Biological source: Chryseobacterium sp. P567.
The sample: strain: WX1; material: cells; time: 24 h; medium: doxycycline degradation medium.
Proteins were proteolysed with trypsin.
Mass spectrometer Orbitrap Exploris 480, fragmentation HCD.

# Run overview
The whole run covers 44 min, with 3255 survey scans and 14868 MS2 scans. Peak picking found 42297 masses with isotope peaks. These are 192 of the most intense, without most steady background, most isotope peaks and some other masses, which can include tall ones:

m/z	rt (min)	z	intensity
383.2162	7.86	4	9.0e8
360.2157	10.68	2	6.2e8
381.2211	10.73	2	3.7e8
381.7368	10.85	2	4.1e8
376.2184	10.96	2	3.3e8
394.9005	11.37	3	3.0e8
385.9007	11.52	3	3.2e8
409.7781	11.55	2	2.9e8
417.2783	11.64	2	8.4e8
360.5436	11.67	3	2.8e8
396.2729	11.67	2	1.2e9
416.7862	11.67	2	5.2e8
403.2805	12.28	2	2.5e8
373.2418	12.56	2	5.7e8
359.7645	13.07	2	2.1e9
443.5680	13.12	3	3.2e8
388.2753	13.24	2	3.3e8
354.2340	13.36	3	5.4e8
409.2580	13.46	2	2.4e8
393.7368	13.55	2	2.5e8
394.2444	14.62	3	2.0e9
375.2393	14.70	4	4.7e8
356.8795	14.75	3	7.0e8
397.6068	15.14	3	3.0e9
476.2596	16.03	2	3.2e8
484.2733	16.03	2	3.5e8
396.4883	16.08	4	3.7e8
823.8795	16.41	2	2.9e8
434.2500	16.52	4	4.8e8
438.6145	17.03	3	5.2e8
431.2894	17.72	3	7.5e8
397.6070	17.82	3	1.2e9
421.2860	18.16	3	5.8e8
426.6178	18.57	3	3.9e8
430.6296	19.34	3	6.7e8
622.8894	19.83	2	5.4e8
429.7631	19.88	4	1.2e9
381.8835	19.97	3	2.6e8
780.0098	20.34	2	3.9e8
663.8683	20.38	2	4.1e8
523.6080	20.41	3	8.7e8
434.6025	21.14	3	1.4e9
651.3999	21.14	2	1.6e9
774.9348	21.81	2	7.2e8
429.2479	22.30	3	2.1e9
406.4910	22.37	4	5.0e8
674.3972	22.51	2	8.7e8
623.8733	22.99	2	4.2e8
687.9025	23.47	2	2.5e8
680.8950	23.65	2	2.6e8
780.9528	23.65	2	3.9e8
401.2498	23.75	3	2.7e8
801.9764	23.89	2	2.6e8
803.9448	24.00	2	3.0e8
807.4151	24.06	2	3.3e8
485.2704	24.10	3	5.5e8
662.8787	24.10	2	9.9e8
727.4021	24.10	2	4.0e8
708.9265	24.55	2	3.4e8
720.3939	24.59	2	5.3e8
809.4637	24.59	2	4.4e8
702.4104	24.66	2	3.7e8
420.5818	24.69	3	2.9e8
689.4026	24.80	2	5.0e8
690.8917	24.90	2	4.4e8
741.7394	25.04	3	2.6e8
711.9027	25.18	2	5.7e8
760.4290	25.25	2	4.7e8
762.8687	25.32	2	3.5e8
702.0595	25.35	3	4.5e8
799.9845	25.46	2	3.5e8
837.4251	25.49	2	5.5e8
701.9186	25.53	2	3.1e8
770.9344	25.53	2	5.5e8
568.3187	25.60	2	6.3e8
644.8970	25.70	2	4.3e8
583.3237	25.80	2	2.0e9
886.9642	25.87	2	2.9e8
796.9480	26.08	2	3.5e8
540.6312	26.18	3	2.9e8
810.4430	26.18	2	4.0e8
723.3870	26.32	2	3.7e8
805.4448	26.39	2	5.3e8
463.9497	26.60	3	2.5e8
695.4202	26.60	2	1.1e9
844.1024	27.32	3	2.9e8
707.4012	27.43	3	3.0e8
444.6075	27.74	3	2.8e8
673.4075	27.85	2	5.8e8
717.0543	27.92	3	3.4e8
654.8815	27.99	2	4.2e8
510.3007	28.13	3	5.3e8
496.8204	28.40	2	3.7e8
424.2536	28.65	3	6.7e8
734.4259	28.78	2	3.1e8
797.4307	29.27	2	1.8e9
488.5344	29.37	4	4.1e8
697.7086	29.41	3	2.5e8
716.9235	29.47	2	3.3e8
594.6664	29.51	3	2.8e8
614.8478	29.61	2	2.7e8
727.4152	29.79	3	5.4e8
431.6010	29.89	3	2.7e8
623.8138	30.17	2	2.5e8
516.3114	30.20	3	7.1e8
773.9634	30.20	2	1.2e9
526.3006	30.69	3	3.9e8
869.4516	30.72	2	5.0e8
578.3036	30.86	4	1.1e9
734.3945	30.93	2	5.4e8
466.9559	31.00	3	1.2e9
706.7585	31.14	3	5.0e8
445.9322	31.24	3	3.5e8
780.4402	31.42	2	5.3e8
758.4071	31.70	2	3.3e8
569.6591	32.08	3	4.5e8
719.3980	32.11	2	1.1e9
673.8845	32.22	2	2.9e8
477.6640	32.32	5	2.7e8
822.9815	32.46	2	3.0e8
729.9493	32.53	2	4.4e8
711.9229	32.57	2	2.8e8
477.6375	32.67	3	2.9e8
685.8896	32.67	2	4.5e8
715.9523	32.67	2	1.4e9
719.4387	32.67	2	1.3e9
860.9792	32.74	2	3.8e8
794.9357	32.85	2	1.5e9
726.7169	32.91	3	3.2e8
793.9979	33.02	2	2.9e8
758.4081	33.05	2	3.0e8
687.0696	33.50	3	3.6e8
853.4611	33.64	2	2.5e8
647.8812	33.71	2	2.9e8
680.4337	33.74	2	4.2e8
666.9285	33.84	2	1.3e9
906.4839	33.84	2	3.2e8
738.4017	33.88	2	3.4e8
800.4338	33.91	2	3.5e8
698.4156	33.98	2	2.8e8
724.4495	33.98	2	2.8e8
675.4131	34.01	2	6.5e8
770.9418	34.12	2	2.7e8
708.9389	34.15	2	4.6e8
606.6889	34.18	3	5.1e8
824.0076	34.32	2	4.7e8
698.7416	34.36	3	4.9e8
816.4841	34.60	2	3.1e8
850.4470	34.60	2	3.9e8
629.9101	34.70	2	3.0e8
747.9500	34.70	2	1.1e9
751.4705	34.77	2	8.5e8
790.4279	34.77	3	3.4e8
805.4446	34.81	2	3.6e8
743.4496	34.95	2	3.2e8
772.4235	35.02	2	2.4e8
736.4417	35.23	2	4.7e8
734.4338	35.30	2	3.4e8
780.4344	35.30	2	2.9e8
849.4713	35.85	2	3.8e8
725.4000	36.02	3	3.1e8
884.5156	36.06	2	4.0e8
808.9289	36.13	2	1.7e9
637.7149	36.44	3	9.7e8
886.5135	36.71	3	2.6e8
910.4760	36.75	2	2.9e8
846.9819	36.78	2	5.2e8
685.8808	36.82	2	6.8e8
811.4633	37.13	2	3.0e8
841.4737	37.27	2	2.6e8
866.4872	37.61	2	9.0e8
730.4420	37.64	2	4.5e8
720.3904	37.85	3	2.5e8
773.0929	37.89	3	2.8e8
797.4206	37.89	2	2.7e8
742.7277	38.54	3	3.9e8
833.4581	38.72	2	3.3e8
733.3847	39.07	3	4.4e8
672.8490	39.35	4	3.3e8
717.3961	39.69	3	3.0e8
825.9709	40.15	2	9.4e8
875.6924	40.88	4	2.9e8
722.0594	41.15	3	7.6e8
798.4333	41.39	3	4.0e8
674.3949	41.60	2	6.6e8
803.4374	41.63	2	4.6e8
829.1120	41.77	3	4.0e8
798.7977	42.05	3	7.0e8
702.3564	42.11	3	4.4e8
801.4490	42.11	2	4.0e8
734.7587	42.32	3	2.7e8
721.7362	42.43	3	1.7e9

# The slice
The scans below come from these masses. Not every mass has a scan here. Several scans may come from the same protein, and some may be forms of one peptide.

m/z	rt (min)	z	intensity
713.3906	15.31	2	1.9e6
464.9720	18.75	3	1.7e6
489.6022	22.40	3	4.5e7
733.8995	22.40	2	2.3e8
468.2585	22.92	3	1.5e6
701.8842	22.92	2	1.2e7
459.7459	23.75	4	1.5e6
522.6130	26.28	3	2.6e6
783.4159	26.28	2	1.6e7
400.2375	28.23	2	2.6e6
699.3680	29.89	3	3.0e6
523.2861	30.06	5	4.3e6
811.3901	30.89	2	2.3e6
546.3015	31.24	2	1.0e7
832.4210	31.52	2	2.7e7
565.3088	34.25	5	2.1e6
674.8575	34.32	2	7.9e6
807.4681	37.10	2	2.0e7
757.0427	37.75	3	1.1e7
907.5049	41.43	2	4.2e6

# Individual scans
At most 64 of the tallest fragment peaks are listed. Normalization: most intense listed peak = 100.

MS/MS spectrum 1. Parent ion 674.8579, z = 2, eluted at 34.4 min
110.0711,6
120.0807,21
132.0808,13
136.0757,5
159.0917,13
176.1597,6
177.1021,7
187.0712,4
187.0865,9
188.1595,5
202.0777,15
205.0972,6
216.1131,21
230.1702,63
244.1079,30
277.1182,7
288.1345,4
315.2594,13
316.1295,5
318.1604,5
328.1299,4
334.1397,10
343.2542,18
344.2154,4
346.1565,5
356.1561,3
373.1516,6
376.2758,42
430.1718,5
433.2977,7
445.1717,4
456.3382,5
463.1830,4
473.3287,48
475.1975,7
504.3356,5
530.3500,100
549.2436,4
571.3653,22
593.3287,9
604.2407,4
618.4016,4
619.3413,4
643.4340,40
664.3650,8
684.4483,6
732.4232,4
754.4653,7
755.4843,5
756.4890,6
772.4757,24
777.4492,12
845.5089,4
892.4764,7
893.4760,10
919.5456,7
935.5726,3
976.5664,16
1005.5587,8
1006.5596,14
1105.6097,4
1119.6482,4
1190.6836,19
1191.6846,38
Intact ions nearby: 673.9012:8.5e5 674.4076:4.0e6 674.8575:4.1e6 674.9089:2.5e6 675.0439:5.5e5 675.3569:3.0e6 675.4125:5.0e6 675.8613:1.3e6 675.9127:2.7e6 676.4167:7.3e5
Annotation:
120.08 → Imm-F
159.09 → Imm-W
177.10 → GF-CO internal
187.07 → EG internal
205.10 → GF internal
216.11 → a2
230.17 → intact tag
244.11 → b2
277.12 → FE internal
288.13 → WE-CO internal
316.13 → WE internal
334.14 → EGF internal
373.15 → b3
376.28 → y1
430.17 → b4
463.18 → EGFE internal
473.33 → y2
530.35 → y3
643.43 → y4
754.47 → y5-H2O
772.48 → y5
919.55 → y6
976.57 → y7
1105.61 → y8
Sequence: GWEGFEIGPK[TMT6plex]
Assignment confidence: very high
Other possibilities: none close

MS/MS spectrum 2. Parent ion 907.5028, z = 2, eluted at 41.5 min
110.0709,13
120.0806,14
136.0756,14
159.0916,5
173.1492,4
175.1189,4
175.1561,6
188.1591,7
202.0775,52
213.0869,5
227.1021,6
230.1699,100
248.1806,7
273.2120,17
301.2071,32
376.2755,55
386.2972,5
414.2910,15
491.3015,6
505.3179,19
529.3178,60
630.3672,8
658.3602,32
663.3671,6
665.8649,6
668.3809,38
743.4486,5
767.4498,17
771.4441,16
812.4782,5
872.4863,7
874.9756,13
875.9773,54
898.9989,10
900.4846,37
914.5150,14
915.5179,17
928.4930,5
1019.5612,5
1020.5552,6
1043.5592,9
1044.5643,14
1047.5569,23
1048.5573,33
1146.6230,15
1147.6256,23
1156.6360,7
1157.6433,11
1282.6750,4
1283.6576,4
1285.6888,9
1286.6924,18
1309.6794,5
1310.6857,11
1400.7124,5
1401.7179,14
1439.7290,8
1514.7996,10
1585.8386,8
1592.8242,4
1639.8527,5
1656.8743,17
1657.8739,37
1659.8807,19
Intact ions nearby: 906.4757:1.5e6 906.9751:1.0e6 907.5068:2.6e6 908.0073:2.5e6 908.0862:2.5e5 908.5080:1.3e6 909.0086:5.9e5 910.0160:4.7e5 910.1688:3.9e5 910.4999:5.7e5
Annotation:
120.08 → Imm-F
136.08 → Imm-Y
230.17 → intact tag
273.21 → a1
301.21 → b1
376.28 → y1
386.30 → a2
414.29 → b2
505.32 → y2
529.32 → b3
630.37 → a4
658.36 → b4
668.38 → y3
743.45 → a5
767.45 → y4
771.44 → b5
872.49 → a6
900.48 → b6
914.52 → y5
1019.56 → a7
1043.56 → y6
1047.56 → b7
1146.62 → b8
1156.64 → y7
1285.69 → y8
1309.68 → b9
1400.71 → y9
Sequence: [TMT6plex]-ALDELEFVYEK[TMT6plex]
Assignment confidence: very high
Other possibilities: none close

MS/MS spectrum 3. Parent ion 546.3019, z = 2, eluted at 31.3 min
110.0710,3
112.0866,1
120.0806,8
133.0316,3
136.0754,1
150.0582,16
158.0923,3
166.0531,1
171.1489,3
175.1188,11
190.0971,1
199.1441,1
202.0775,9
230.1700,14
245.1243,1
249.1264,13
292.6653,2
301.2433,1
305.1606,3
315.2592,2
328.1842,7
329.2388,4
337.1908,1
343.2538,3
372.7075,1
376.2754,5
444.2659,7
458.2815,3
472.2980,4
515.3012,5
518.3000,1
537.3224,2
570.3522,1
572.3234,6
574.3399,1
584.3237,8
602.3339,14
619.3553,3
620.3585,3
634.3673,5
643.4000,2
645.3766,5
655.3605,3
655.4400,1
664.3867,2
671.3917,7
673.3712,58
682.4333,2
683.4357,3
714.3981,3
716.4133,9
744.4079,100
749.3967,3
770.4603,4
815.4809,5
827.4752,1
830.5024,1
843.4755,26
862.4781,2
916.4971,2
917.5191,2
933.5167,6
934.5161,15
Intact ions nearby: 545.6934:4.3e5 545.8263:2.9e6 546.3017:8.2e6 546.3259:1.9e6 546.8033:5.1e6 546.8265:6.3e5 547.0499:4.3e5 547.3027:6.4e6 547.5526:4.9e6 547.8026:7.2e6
Annotation:
150.06 → y1
171.15 → VV-CO internal
199.14 → VV internal
230.17 → intact tag
249.13 → y2
301.24 → a1
329.24 → b1
444.27 → b2
515.30 → b3
574.34 → a4
584.32 → b4-H2O
602.33 → b4
645.38 → a5
655.36 → b5-H2O
673.37 → b5
716.41 → a6
744.41 → b6
815.48 → a7
843.48 → b7
Sequence: [TMT6plex]-VDASAAVVM
Assignment confidence: very high
Other possibilities: none close

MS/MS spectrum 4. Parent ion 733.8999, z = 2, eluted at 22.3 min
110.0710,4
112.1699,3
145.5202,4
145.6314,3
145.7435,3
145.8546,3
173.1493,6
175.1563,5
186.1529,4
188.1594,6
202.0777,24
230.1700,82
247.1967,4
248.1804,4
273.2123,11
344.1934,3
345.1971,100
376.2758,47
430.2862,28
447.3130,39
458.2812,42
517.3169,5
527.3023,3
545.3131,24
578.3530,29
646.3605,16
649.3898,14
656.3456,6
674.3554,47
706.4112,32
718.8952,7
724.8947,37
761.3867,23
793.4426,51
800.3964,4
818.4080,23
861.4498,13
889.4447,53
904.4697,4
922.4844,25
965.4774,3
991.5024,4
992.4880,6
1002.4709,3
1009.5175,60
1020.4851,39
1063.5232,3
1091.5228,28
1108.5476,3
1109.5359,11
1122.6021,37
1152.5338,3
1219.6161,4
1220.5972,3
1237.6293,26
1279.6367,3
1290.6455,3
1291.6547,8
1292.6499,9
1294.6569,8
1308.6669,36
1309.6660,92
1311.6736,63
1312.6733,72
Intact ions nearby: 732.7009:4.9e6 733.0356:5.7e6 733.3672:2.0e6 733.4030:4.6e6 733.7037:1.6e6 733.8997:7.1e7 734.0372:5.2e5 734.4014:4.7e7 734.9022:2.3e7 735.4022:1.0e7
Annotation:
230.17 → intact tag
345.20 → b1
376.28 → y1
430.29 → a2
447.31 → y2
458.28 → b2
517.32 → a3
527.30 → b3-H2O
545.31 → b3
578.35 → y3
646.36 → a4
649.39 → y4
656.35 → b4-H2O
674.36 → b4
706.41 → y5
724.89 → p-H2O²⁺
761.39 → b5
793.44 → y6
800.40 → b6-H2O
818.41 → b6
861.45 → a7
889.44 → b7
904.47 → y7-H2O
922.48 → y7
991.50 → y8-H2O
992.49 → y8-NH3
1002.47 → b8-H2O
1009.52 → y8
1020.49 → b8
1063.52 → a9
1091.52 → b9
1122.60 → y9
Sequence: [TMT6plex]-DISESGAMAK[TMT6plex]
Assignment confidence: very high
Other possibilities: none close

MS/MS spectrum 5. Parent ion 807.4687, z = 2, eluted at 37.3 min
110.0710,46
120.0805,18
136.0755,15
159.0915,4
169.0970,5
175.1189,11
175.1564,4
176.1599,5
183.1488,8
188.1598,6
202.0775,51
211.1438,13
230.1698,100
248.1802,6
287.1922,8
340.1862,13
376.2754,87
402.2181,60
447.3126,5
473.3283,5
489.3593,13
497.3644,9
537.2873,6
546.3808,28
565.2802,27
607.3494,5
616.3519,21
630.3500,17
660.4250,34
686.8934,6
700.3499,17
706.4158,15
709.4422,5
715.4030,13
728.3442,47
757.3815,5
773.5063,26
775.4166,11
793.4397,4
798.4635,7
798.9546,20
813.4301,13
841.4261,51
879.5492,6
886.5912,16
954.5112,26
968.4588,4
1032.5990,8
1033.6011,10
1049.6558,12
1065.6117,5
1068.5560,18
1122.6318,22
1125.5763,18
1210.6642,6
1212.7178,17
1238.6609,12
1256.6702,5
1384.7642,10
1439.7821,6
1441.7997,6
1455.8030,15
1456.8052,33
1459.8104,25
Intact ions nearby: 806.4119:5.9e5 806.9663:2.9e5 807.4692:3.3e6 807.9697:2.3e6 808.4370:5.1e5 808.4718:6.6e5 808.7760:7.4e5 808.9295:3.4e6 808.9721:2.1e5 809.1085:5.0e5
Annotation:
136.08 → Imm-Y
230.17 → intact tag
287.19 → b1
376.28 → y1
402.22 → b2
489.36 → y2
537.29 → a3
546.38 → y3
565.28 → b3
660.43 → y4
700.35 → a4
728.34 → b4
773.51 → y5
798.46 → p-H2O²⁺
798.95 → p-NH3²⁺
813.43 → a5
841.43 → b5
886.59 → y6
954.51 → b6
1049.66 → y7
1068.56 → b7
1125.58 → b8
1210.66 → a9
1212.72 → y8
1238.66 → b9
Sequence: [TMT6plex]-GDYYLLNGIK[TMT6plex]
Assignment confidence: very high
Other possibilities: none close

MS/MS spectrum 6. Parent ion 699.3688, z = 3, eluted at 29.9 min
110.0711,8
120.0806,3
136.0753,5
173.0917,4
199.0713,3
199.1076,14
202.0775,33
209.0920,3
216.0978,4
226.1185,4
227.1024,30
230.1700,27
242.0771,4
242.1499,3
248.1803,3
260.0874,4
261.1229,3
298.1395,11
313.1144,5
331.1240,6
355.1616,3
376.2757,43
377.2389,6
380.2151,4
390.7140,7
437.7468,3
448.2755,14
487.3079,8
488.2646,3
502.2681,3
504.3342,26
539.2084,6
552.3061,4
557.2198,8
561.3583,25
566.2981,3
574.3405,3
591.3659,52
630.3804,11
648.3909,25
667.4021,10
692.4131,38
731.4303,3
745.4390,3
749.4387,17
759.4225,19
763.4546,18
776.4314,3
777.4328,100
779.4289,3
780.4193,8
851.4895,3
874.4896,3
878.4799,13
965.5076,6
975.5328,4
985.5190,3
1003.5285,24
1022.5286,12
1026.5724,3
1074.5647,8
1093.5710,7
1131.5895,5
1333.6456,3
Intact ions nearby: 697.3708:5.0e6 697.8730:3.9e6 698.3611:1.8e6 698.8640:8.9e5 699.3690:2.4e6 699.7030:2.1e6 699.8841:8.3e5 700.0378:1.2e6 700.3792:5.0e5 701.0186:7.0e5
Annotation:
120.08 → Imm-F
173.09 → AT internal
199.11 → EP-CO internal
209.09 → EP-H2O internal
216.10 → SQ internal
227.10 → EP internal
230.17 → intact tag
242.08 → GSD-H2O internal
260.09 → GSD internal
298.14 → PEA internal
331.12 → AGSD internal
355.16 → PEAG internal
376.28 → y1
377.24 → b1
448.28 → b2
487.31 → y2-NH3
504.33 → y2
557.22 → PEAGSD internal
561.36 → b3
574.34 → y3-NH3
591.37 → y3
630.38 → b4-H2O
648.39 → b4
692.41 → y4
745.44 → y5-H2O
749.44 → a5
759.42 → b5-H2O
763.45 → y5
777.43 → b5
874.49 → b6
878.48 → y6
965.51 → y7
975.53 → a7
985.52 → b7-H2O
1003.53 → b7
1022.53 → y8
1074.56 → b8
1093.57 → y9
1131.59 → b9
1333.65 → b11
Sequence: [TMT6plex]-FALSEPEAGSDATSQK[TMT6plex]
Assignment confidence: very high
Other possibilities: none close

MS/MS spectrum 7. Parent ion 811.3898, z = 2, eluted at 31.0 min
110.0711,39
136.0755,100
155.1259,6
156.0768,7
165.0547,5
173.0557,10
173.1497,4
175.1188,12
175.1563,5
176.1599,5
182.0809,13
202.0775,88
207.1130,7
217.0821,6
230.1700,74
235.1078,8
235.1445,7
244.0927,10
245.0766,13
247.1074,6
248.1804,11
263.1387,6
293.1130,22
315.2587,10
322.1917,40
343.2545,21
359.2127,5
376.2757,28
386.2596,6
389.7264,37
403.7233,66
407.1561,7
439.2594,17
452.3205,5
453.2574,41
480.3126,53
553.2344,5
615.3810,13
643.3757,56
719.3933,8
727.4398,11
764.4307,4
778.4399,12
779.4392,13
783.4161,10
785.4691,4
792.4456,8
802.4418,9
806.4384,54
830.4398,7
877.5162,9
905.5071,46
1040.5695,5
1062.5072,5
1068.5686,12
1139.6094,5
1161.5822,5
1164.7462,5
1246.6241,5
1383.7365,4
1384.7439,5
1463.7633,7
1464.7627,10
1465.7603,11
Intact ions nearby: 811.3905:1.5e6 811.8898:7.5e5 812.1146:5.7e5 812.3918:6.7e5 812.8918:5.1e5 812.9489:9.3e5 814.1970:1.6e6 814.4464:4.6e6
Annotation:
110.07 → Imm-H
136.08 → Imm-Y
173.06 → GD internal
182.08 → y1
207.11 → YA-CO internal
217.08 → DE-CO internal
230.17 → intact tag
235.11 → YA internal
235.14 → YV-CO internal
244.09 → AGD internal
245.08 → DE internal
263.14 → YV internal
293.11 → y2-H2O
315.26 → a1
343.25 → b1
407.16 → YAGD internal
452.32 → a2
453.26 → b5²⁺
480.31 → b2
615.38 → a3
643.38 → b3
778.44 → a4
806.44 → b4
877.52 → a5
905.51 → b5
1040.57 → a6
1068.57 → b6
1139.61 → b7
Sequence: [TMT6plex]-LHYYVYAGDEY
Assignment confidence: low
Other possibilities: [TMT6plex]-IHYYVYAGDEY (low)
The I/L forms fit the peaks equally well.

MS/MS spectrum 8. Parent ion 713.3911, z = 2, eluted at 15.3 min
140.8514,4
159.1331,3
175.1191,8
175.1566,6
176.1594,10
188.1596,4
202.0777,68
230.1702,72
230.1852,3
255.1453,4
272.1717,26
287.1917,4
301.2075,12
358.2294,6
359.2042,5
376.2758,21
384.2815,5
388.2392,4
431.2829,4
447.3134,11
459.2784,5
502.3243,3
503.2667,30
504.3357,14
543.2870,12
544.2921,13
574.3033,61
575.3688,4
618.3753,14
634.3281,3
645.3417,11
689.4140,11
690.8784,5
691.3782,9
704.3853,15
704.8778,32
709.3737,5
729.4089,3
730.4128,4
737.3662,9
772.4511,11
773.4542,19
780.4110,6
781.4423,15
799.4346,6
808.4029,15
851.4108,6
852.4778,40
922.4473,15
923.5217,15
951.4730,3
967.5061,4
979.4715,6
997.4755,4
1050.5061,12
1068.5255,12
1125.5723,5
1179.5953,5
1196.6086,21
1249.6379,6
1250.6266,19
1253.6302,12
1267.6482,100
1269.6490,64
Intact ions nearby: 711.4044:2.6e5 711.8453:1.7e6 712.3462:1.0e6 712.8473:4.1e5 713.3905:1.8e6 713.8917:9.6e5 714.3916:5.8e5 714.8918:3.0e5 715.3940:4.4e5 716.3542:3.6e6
Annotation:
230.17 → intact tag
376.28 → y1
504.34 → y2
574.30 → b3
618.38 → y3
645.34 → b4
704.39 → p-H2O²⁺
704.88 → p-NH3²⁺
780.41 → a5
781.44 → y4
808.40 → b5
852.48 → y5
922.45 → b6
1050.51 → b7
Sequence: [TMT6plex]-ETNAYNQK[TMT6plex]
Assignment confidence: high
Other possibilities: none close

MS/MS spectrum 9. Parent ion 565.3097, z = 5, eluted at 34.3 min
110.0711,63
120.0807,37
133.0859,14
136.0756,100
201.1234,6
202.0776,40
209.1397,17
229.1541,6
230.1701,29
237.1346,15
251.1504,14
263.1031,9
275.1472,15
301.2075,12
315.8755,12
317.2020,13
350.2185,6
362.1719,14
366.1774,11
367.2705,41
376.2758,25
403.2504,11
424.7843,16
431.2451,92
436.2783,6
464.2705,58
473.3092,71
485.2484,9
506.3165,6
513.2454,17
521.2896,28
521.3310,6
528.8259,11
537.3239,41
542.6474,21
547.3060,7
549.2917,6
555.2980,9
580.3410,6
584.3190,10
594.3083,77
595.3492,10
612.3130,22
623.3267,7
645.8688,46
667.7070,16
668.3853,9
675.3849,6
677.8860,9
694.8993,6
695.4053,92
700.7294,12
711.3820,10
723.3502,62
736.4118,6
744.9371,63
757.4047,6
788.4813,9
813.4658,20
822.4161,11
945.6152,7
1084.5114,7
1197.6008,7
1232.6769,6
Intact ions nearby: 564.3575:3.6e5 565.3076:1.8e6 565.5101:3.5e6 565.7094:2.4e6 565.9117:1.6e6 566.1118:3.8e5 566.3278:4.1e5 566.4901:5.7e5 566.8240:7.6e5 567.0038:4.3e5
Annotation:
110.07 → Imm-H
120.08 → Imm-F
136.08 → Imm-Y
201.12 → VT internal
209.14 → HV-CO internal
230.17 → intact tag
237.13 → HV internal
251.15 → IH internal
263.10 → FD internal
315.88 → y4³⁺
317.20 → b1
350.22 → IHV internal
362.17 → VFD internal
366.18 → DIH internal
367.27 → y2²⁺
376.28 → y1
403.25 → a2
424.78 → y3²⁺
431.25 → b2
473.31 → y4²⁺
513.25 → FDIH internal
528.83 → y5-H2O²⁺
542.65 → y10³⁺
580.34 → y11³⁺
594.31 → b3
595.35 → y6²⁺
645.87 → y7²⁺
667.71 → y13³⁺
695.41 → y8²⁺
700.73 → y14³⁺
723.35 → b4
744.94 → y9²⁺
813.47 → y10²⁺
822.42 → b5
945.62 → y4
1084.51 → b7
1197.60 → b8
Sequence: [TMT6plex]-SNYEVFDIHVVTDEPDK[TMT6plex]K[TMT6plex]
Assignment confidence: very high
Other possibilities: none close

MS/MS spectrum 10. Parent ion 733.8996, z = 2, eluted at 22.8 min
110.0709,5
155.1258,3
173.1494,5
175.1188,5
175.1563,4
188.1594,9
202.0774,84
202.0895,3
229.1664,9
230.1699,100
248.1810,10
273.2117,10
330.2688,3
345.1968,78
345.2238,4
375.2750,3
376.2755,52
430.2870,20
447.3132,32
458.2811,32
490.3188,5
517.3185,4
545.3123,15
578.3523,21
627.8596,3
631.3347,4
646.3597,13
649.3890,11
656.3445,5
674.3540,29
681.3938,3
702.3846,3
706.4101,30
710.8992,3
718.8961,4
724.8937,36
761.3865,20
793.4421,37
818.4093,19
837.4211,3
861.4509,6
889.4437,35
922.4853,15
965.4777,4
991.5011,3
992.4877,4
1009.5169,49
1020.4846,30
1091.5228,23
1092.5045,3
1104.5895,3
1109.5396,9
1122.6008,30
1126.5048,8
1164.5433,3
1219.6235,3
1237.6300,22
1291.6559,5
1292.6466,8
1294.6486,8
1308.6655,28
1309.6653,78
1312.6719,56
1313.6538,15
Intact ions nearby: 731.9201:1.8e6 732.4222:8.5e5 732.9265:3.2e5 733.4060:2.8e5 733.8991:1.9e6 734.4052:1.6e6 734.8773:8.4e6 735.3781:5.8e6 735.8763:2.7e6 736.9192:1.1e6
Same precursor as scan 4. The peaks in common include that scan's y2, y3, y4, y5, y6, y7, y8 and y9.
Annotation:
230.17 → intact tag
345.20 → b1
376.28 → y1
430.29 → a2
447.31 → y2
458.28 → b2
517.32 → a3
545.31 → b3
578.35 → y3
646.36 → a4
649.39 → y4
656.34 → b4-H2O
674.35 → b4
706.41 → y5
724.89 → p-H2O²⁺
761.39 → b5
793.44 → y6
818.41 → b6
861.45 → a7
889.44 → b7
922.49 → y7
991.50 → y8-H2O
992.49 → y8-NH3
1009.52 → y8
1020.48 → b8
1091.52 → b9
1104.59 → y9-H2O
1122.60 → y9
Sequence: [TMT6plex]-DISESGAMAK[TMT6plex]
Assignment confidence: very high
Other possibilities: none close

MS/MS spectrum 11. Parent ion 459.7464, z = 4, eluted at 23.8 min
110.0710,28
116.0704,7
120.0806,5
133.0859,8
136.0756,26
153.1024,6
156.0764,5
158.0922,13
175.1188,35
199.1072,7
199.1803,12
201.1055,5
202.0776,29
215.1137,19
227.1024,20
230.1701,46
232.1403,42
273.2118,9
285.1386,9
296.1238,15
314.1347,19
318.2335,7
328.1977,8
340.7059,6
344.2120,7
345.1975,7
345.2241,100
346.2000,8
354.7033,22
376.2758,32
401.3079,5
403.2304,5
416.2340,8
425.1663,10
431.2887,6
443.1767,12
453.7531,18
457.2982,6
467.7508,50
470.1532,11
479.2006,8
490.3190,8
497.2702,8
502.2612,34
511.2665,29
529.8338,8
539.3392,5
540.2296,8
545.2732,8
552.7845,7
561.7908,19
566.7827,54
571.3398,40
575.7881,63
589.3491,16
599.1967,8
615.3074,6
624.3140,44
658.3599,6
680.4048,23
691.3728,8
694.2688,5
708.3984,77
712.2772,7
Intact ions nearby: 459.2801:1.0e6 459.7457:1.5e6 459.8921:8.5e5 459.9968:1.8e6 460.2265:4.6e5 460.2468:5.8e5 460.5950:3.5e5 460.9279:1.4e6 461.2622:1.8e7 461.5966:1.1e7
Annotation:
110.07 → Imm-H
158.09 → y1-NH3
175.12 → y1
199.11 → PE-CO internal
215.11 → y2-NH3
227.10 → PE internal
230.17 → intact tag
232.14 → y2
296.12 → PES-H2O internal
314.13 → PES internal
328.20 → y3-NH3
344.21 → b1
345.22 → y3
354.70 → b4²⁺
403.23 → b5²⁺
443.18 → PESE internal
457.30 → b2
467.75 → b6²⁺
502.26 → b7-H2O²⁺
511.27 → b7²⁺
540.23 → PESEP internal
566.78 → b8-H2O²⁺
571.34 → b3
575.79 → b8²⁺
589.35 → y5
615.31 → b9-H2O²⁺
624.31 → b9²⁺
680.40 → a4
691.37 → b4-NH3
708.40 → b4
Sequence: [TMT6plex]-NINHPESEPMIIGR
Assignment confidence: very high
Other possibilities: none close

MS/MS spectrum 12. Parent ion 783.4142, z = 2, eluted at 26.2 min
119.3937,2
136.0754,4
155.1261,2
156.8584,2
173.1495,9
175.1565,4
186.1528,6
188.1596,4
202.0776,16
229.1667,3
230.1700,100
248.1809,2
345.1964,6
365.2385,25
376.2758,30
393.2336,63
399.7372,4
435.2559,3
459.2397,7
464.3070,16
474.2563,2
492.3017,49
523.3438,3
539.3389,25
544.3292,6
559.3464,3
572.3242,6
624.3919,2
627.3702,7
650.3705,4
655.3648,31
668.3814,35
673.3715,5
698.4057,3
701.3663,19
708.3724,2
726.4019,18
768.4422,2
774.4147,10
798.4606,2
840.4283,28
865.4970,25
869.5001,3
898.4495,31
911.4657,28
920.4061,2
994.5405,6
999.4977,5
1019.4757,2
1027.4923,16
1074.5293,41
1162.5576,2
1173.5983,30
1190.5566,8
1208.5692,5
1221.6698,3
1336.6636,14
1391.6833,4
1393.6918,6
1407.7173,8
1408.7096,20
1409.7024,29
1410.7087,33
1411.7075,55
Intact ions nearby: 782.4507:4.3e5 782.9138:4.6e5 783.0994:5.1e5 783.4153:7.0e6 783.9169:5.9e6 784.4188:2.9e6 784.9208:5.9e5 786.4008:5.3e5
Annotation:
136.08 → Imm-Y
230.17 → intact tag
365.24 → a1
376.28 → y1
393.23 → b1
464.31 → a2
492.30 → b2
539.34 → y2
627.37 → a3
650.37 → y3-H2O
655.36 → b3
668.38 → y3
698.41 → a4
726.40 → b4
774.41 → p-H2O²⁺
840.43 → y5
898.45 → b6
911.47 → y6
999.50 → a7
1027.49 → b7
1074.53 → y7
1162.56 → a8
1173.60 → y8
1190.56 → b8
Sequence: [TMT6plex]-YVYAGDEYK[TMT6plex]
Assignment confidence: very high
Other possibilities: none close

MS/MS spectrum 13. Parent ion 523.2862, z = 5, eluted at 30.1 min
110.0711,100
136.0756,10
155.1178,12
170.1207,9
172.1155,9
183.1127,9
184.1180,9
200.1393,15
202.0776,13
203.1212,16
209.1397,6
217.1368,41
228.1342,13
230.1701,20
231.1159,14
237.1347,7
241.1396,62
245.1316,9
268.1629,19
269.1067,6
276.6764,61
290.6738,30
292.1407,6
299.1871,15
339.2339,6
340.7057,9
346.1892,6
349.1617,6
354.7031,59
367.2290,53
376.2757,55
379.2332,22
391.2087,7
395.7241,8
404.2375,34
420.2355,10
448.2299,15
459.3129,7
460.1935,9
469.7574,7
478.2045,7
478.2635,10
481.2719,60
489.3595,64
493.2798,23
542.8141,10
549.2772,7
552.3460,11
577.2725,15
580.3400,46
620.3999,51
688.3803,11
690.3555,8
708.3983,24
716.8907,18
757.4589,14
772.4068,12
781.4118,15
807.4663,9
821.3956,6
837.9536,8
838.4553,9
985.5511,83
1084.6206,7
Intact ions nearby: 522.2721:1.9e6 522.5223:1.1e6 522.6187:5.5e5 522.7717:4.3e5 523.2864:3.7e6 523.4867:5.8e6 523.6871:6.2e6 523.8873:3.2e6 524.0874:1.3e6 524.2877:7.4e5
Annotation:
110.07 → Imm-H
184.12 → b1²⁺
200.14 → VQ-CO internal
203.12 → VM-CO internal
209.14 → HV-CO internal
217.14 → MI-CO internal
228.13 → VQ internal
230.17 → intact tag
231.12 → VM internal
237.13 → HV internal
241.14 → b2²⁺
245.13 → MI internal
269.11 → MH internal
290.67 → b3²⁺
292.14 → PGH internal
339.23 → a1
346.19 → b4-NH3²⁺
349.16 → GPGH internal
354.70 → b4²⁺
367.23 → b1
376.28 → y1
379.23 → y4²⁺
391.21 → PGHV internal
395.72 → b5-NH3²⁺
404.24 → b5²⁺
469.76 → b6²⁺
478.26 → y11³⁺
481.27 → b2
489.36 → y2
493.28 → y6²⁺
542.81 → y7²⁺
552.35 → a3
580.34 → b3
620.40 → y3
688.38 → y10²⁺
708.40 → b4
716.89 → y11²⁺
757.46 → y4
772.41 → y12-H2O²⁺
781.41 → y12²⁺
807.47 → b5
837.95 → y13²⁺
838.46 → y13²⁺+i
985.55 → y6
1084.62 → y7
Sequence: [TMT6plex]-HNVQVMIEGPGHVPMHMIK[TMT6plex]
Assignment confidence: very high
Other possibilities: none close

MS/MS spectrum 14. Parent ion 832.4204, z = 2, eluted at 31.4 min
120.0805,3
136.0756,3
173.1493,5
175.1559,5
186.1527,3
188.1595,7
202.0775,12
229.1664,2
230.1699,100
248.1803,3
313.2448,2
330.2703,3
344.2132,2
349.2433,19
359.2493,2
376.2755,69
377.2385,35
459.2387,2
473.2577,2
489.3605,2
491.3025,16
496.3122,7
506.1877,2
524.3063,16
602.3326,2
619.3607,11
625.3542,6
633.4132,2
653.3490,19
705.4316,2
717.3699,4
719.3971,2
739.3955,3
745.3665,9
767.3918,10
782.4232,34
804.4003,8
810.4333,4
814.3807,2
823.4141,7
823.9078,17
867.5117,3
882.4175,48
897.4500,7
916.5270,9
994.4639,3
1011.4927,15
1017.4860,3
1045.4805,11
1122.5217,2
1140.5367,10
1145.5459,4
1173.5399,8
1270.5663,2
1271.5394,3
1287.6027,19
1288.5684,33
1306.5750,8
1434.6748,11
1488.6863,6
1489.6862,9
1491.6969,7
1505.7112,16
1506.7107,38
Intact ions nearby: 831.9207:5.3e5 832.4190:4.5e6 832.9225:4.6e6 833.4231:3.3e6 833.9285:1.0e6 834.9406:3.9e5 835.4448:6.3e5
Annotation:
120.08 → Imm-F
136.08 → Imm-Y
230.17 → intact tag
349.24 → a1
359.25 → y1-NH3
376.28 → y1
377.24 → b1
491.30 → y2
496.31 → a2
506.19 → FEND internal
524.31 → b2
602.33 → y3-NH3
619.36 → y3
625.35 → a3
653.35 → b3
739.40 → a4
767.39 → b4
782.42 → y4
823.41 → p-H2O²⁺
823.91 → p-NH3²⁺
882.42 → b5
897.45 → y5
994.46 → y6-NH3
1011.49 → y6
1017.49 → a6
1045.48 → b6
1122.52 → y7-H2O
1140.54 → y7
1145.55 → a7
1173.54 → b7
1270.57 → b8-H2O
1271.54 → b8-NH3
1287.60 → y8
1288.57 → b8
Sequence: [TMT6plex]-FFENDYQDK[TMT6plex]
Assignment confidence: very high
Other possibilities: none close

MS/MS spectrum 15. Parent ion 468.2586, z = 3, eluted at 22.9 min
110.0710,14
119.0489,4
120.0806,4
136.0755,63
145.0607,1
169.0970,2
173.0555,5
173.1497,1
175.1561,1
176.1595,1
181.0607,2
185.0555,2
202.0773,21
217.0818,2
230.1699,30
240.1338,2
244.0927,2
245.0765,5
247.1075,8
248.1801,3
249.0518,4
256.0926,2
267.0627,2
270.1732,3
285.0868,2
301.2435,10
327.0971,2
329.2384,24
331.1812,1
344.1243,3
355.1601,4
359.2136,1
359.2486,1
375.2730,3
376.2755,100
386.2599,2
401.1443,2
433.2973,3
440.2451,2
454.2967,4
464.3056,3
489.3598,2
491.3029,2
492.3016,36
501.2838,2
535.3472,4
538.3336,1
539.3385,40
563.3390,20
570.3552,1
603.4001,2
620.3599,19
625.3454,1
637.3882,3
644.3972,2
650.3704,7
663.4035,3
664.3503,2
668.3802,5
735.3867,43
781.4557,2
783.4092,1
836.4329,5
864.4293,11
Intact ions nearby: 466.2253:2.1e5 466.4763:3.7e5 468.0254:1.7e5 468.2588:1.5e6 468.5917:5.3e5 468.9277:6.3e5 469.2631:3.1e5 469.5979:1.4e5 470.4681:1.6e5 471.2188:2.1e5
Relative to scan 12, this peptide measures about 163.06 Da lighter. Shared peaks include scan 12's y1, y2 and y3. Moved by the same mass: scan 12's b2 to 329.24 (b1 here), b3 to 492.30 (b2 here), b4 to 563.34 (b3 here), b6 to 735.39 (b5 here), b7 to 864.43 (b6 here).
Annotation:
136.08 → Imm-Y
145.06 → GD-CO internal
173.06 → GD internal
217.08 → DE-CO internal
230.17 → intact tag
244.09 → AGD internal
245.08 → DE internal
270.17 → y2²⁺
301.24 → a1
329.24 → b1
359.25 → y1-NH3
376.28 → y1
464.31 → a2
492.30 → b2
535.35 → a3
539.34 → y2
563.34 → b3
620.36 → b4
650.37 → y3-H2O
668.38 → y3
735.39 → b5
783.41 → y4
836.43 → a6
864.43 → b6
Sequence: [TMT6plex]-VYAGDEYK[TMT6plex]
Assignment confidence: very high
Other possibilities: none close

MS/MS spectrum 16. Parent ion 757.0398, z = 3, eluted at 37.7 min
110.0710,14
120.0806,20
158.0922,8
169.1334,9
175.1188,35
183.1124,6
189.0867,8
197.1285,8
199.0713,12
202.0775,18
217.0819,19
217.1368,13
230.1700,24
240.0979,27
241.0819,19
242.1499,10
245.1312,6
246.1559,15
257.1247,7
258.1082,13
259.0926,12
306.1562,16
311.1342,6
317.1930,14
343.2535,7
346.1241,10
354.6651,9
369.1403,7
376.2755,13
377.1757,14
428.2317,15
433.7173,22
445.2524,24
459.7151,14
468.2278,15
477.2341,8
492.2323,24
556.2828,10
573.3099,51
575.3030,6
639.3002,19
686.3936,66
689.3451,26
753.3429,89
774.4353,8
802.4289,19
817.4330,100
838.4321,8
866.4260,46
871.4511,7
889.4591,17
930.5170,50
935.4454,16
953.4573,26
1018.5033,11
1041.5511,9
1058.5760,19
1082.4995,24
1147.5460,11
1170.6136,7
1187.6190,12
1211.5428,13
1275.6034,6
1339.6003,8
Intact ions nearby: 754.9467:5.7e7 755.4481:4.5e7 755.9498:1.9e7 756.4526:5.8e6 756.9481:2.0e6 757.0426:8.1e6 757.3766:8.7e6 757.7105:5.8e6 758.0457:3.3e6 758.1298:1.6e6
Annotation:
120.08 → Imm-F
158.09 → y1-NH3
175.12 → y1
189.09 → SE-CO internal
199.07 → SE-H2O internal
217.08 → SE internal
217.14 → LM-CO internal
230.17 → intact tag
240.10 → EQ-H2O internal
241.08 → EE-H2O internal
242.15 → QL internal
245.13 → LM internal
246.16 → y2
257.12 → QQ internal
258.11 → EQ internal
259.09 → EE internal
317.19 → y3
346.12 → SEE internal
428.23 → b2-CH4SO
445.25 → y4
492.23 → b2
556.28 → y5-NH3
573.31 → y5
575.30 → b3-CH4SO
639.30 → b3
686.39 → y6
689.35 → b4-CH4SO
753.34 → b4
802.43 → b5-CH4SO
817.43 → y7
838.43 → a5
866.43 → b5
889.46 → b6-CH4SO
930.52 → y8
935.45 → b6-H2O
953.46 → b6
1018.50 → b7-CH4SO
1041.55 → y9-NH3
1058.58 → y9
1082.50 → b7
1147.55 → b8-CH4SO
1187.62 → y10
1211.54 → b8
1275.60 → b9-CH4SO
1339.60 → b9
Sequence: [TMT6plex]-M[Oxidation]DFNLSEEQLMIQQAAR
Assignment confidence: very high
Other possibilities: none close

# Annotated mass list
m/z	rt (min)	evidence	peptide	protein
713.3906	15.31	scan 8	[TMT6plex]-ETNAYNQK[TMT6plex]	Uncharacterized protein (A0A411DQ12)
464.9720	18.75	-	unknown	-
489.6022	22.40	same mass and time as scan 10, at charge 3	[TMT6plex]-DISESGAMAK[TMT6plex]	Cyclohex-1-ene-1-carbonyl-CoA dehydrogenase (A0A411DLF9)
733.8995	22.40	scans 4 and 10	[TMT6plex]-DISESGAMAK[TMT6plex]	Cyclohex-1-ene-1-carbonyl-CoA dehydrogenase (A0A411DLF9)
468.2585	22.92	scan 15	[TMT6plex]-VYAGDEYK[TMT6plex]	Uncharacterized protein (A0A411DQ12)
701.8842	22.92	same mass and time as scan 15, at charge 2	[TMT6plex]-VYAGDEYK[TMT6plex]	Uncharacterized protein (A0A411DQ12)
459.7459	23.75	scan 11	[TMT6plex]-NINHPESEPMIIGR	thiC
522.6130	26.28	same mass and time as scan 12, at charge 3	[TMT6plex]-YVYAGDEYK[TMT6plex]	Uncharacterized protein (A0A411DQ12)
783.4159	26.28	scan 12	[TMT6plex]-YVYAGDEYK[TMT6plex]	Uncharacterized protein (A0A411DQ12)
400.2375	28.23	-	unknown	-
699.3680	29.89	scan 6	[TMT6plex]-FALSEPEAGSDATSQK[TMT6plex]	Cyclohex-1-ene-1-carbonyl-CoA dehydrogenase (A0A411DLF9)
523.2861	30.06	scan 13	[TMT6plex]-HNVQVMIEGPGHVPMHMIK[TMT6plex]	thiC
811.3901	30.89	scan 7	[TMT6plex]-LHYYVYAGDEY (I or L uncertain)	Uncharacterized protein (A0A411DQ12)
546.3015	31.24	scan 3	[TMT6plex]-VDASAAVVM	Cyclohex-1-ene-1-carbonyl-CoA dehydrogenase (A0A411DLF9)
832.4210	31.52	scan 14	[TMT6plex]-FFENDYQDK[TMT6plex]	Uncharacterized protein (A0A411DQ57)
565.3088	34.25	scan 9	[TMT6plex]-SNYEVFDIHVVTDEPDK[TMT6plex]K[TMT6plex]	Uncharacterized protein (A0A411DQ57)
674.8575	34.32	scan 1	GWEGFEIGPK[TMT6plex]	Cyclohex-1-ene-1-carbonyl-CoA dehydrogenase (A0A411DLF9)
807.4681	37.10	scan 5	[TMT6plex]-GDYYLLNGIK[TMT6plex]	Cyclohex-1-ene-1-carbonyl-CoA dehydrogenase (A0A411DLF9)
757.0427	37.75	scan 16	[TMT6plex]-M[Oxidation]DFNLSEEQLMIQQAAR	Cyclohex-1-ene-1-carbonyl-CoA dehydrogenase (A0A411DLF9)
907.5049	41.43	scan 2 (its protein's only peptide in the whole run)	[TMT6plex]-ALDELEFVYEK[TMT6plex]	Histidine kinase/HSP90-like ATPase domain-containing protein (A0A0N1KSD0) (rests on one peptide)

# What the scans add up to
- Scans 1, 3, 4, 5, 6, 10 and 16: 6 peptides of Cyclohex-1-ene-1-carbonyl-CoA dehydrogenase (EU348_08455, A0A411DLF9, Chryseobacterium indologenes). These scans cover residues 1-17, 79-87, 123-138, 145-154, 189-198 and 311-320 of its 379 residues.
- Scans 7, 8, 12 and 15: 4 peptides of Uncharacterized protein (EU348_14895, A0A411DQ12, Chryseobacterium indologenes). These scans cover residues 2-9 and 66-77 of its 157 residues.
- Scans 9 and 14: 2 peptides of Uncharacterized protein (EU348_15520, A0A411DQ57, Chryseobacterium indologenes). These scans cover residues 71-79 and 186-203 of its 263 residues.
- Scans 11 and 13: 2 peptides of Phosphomethylpyrimidine synthase (thiC, A0AAD1DWB7, Chryseobacterium indologenes). These scans cover residues 199-212 and 408-426 of its 603 residues.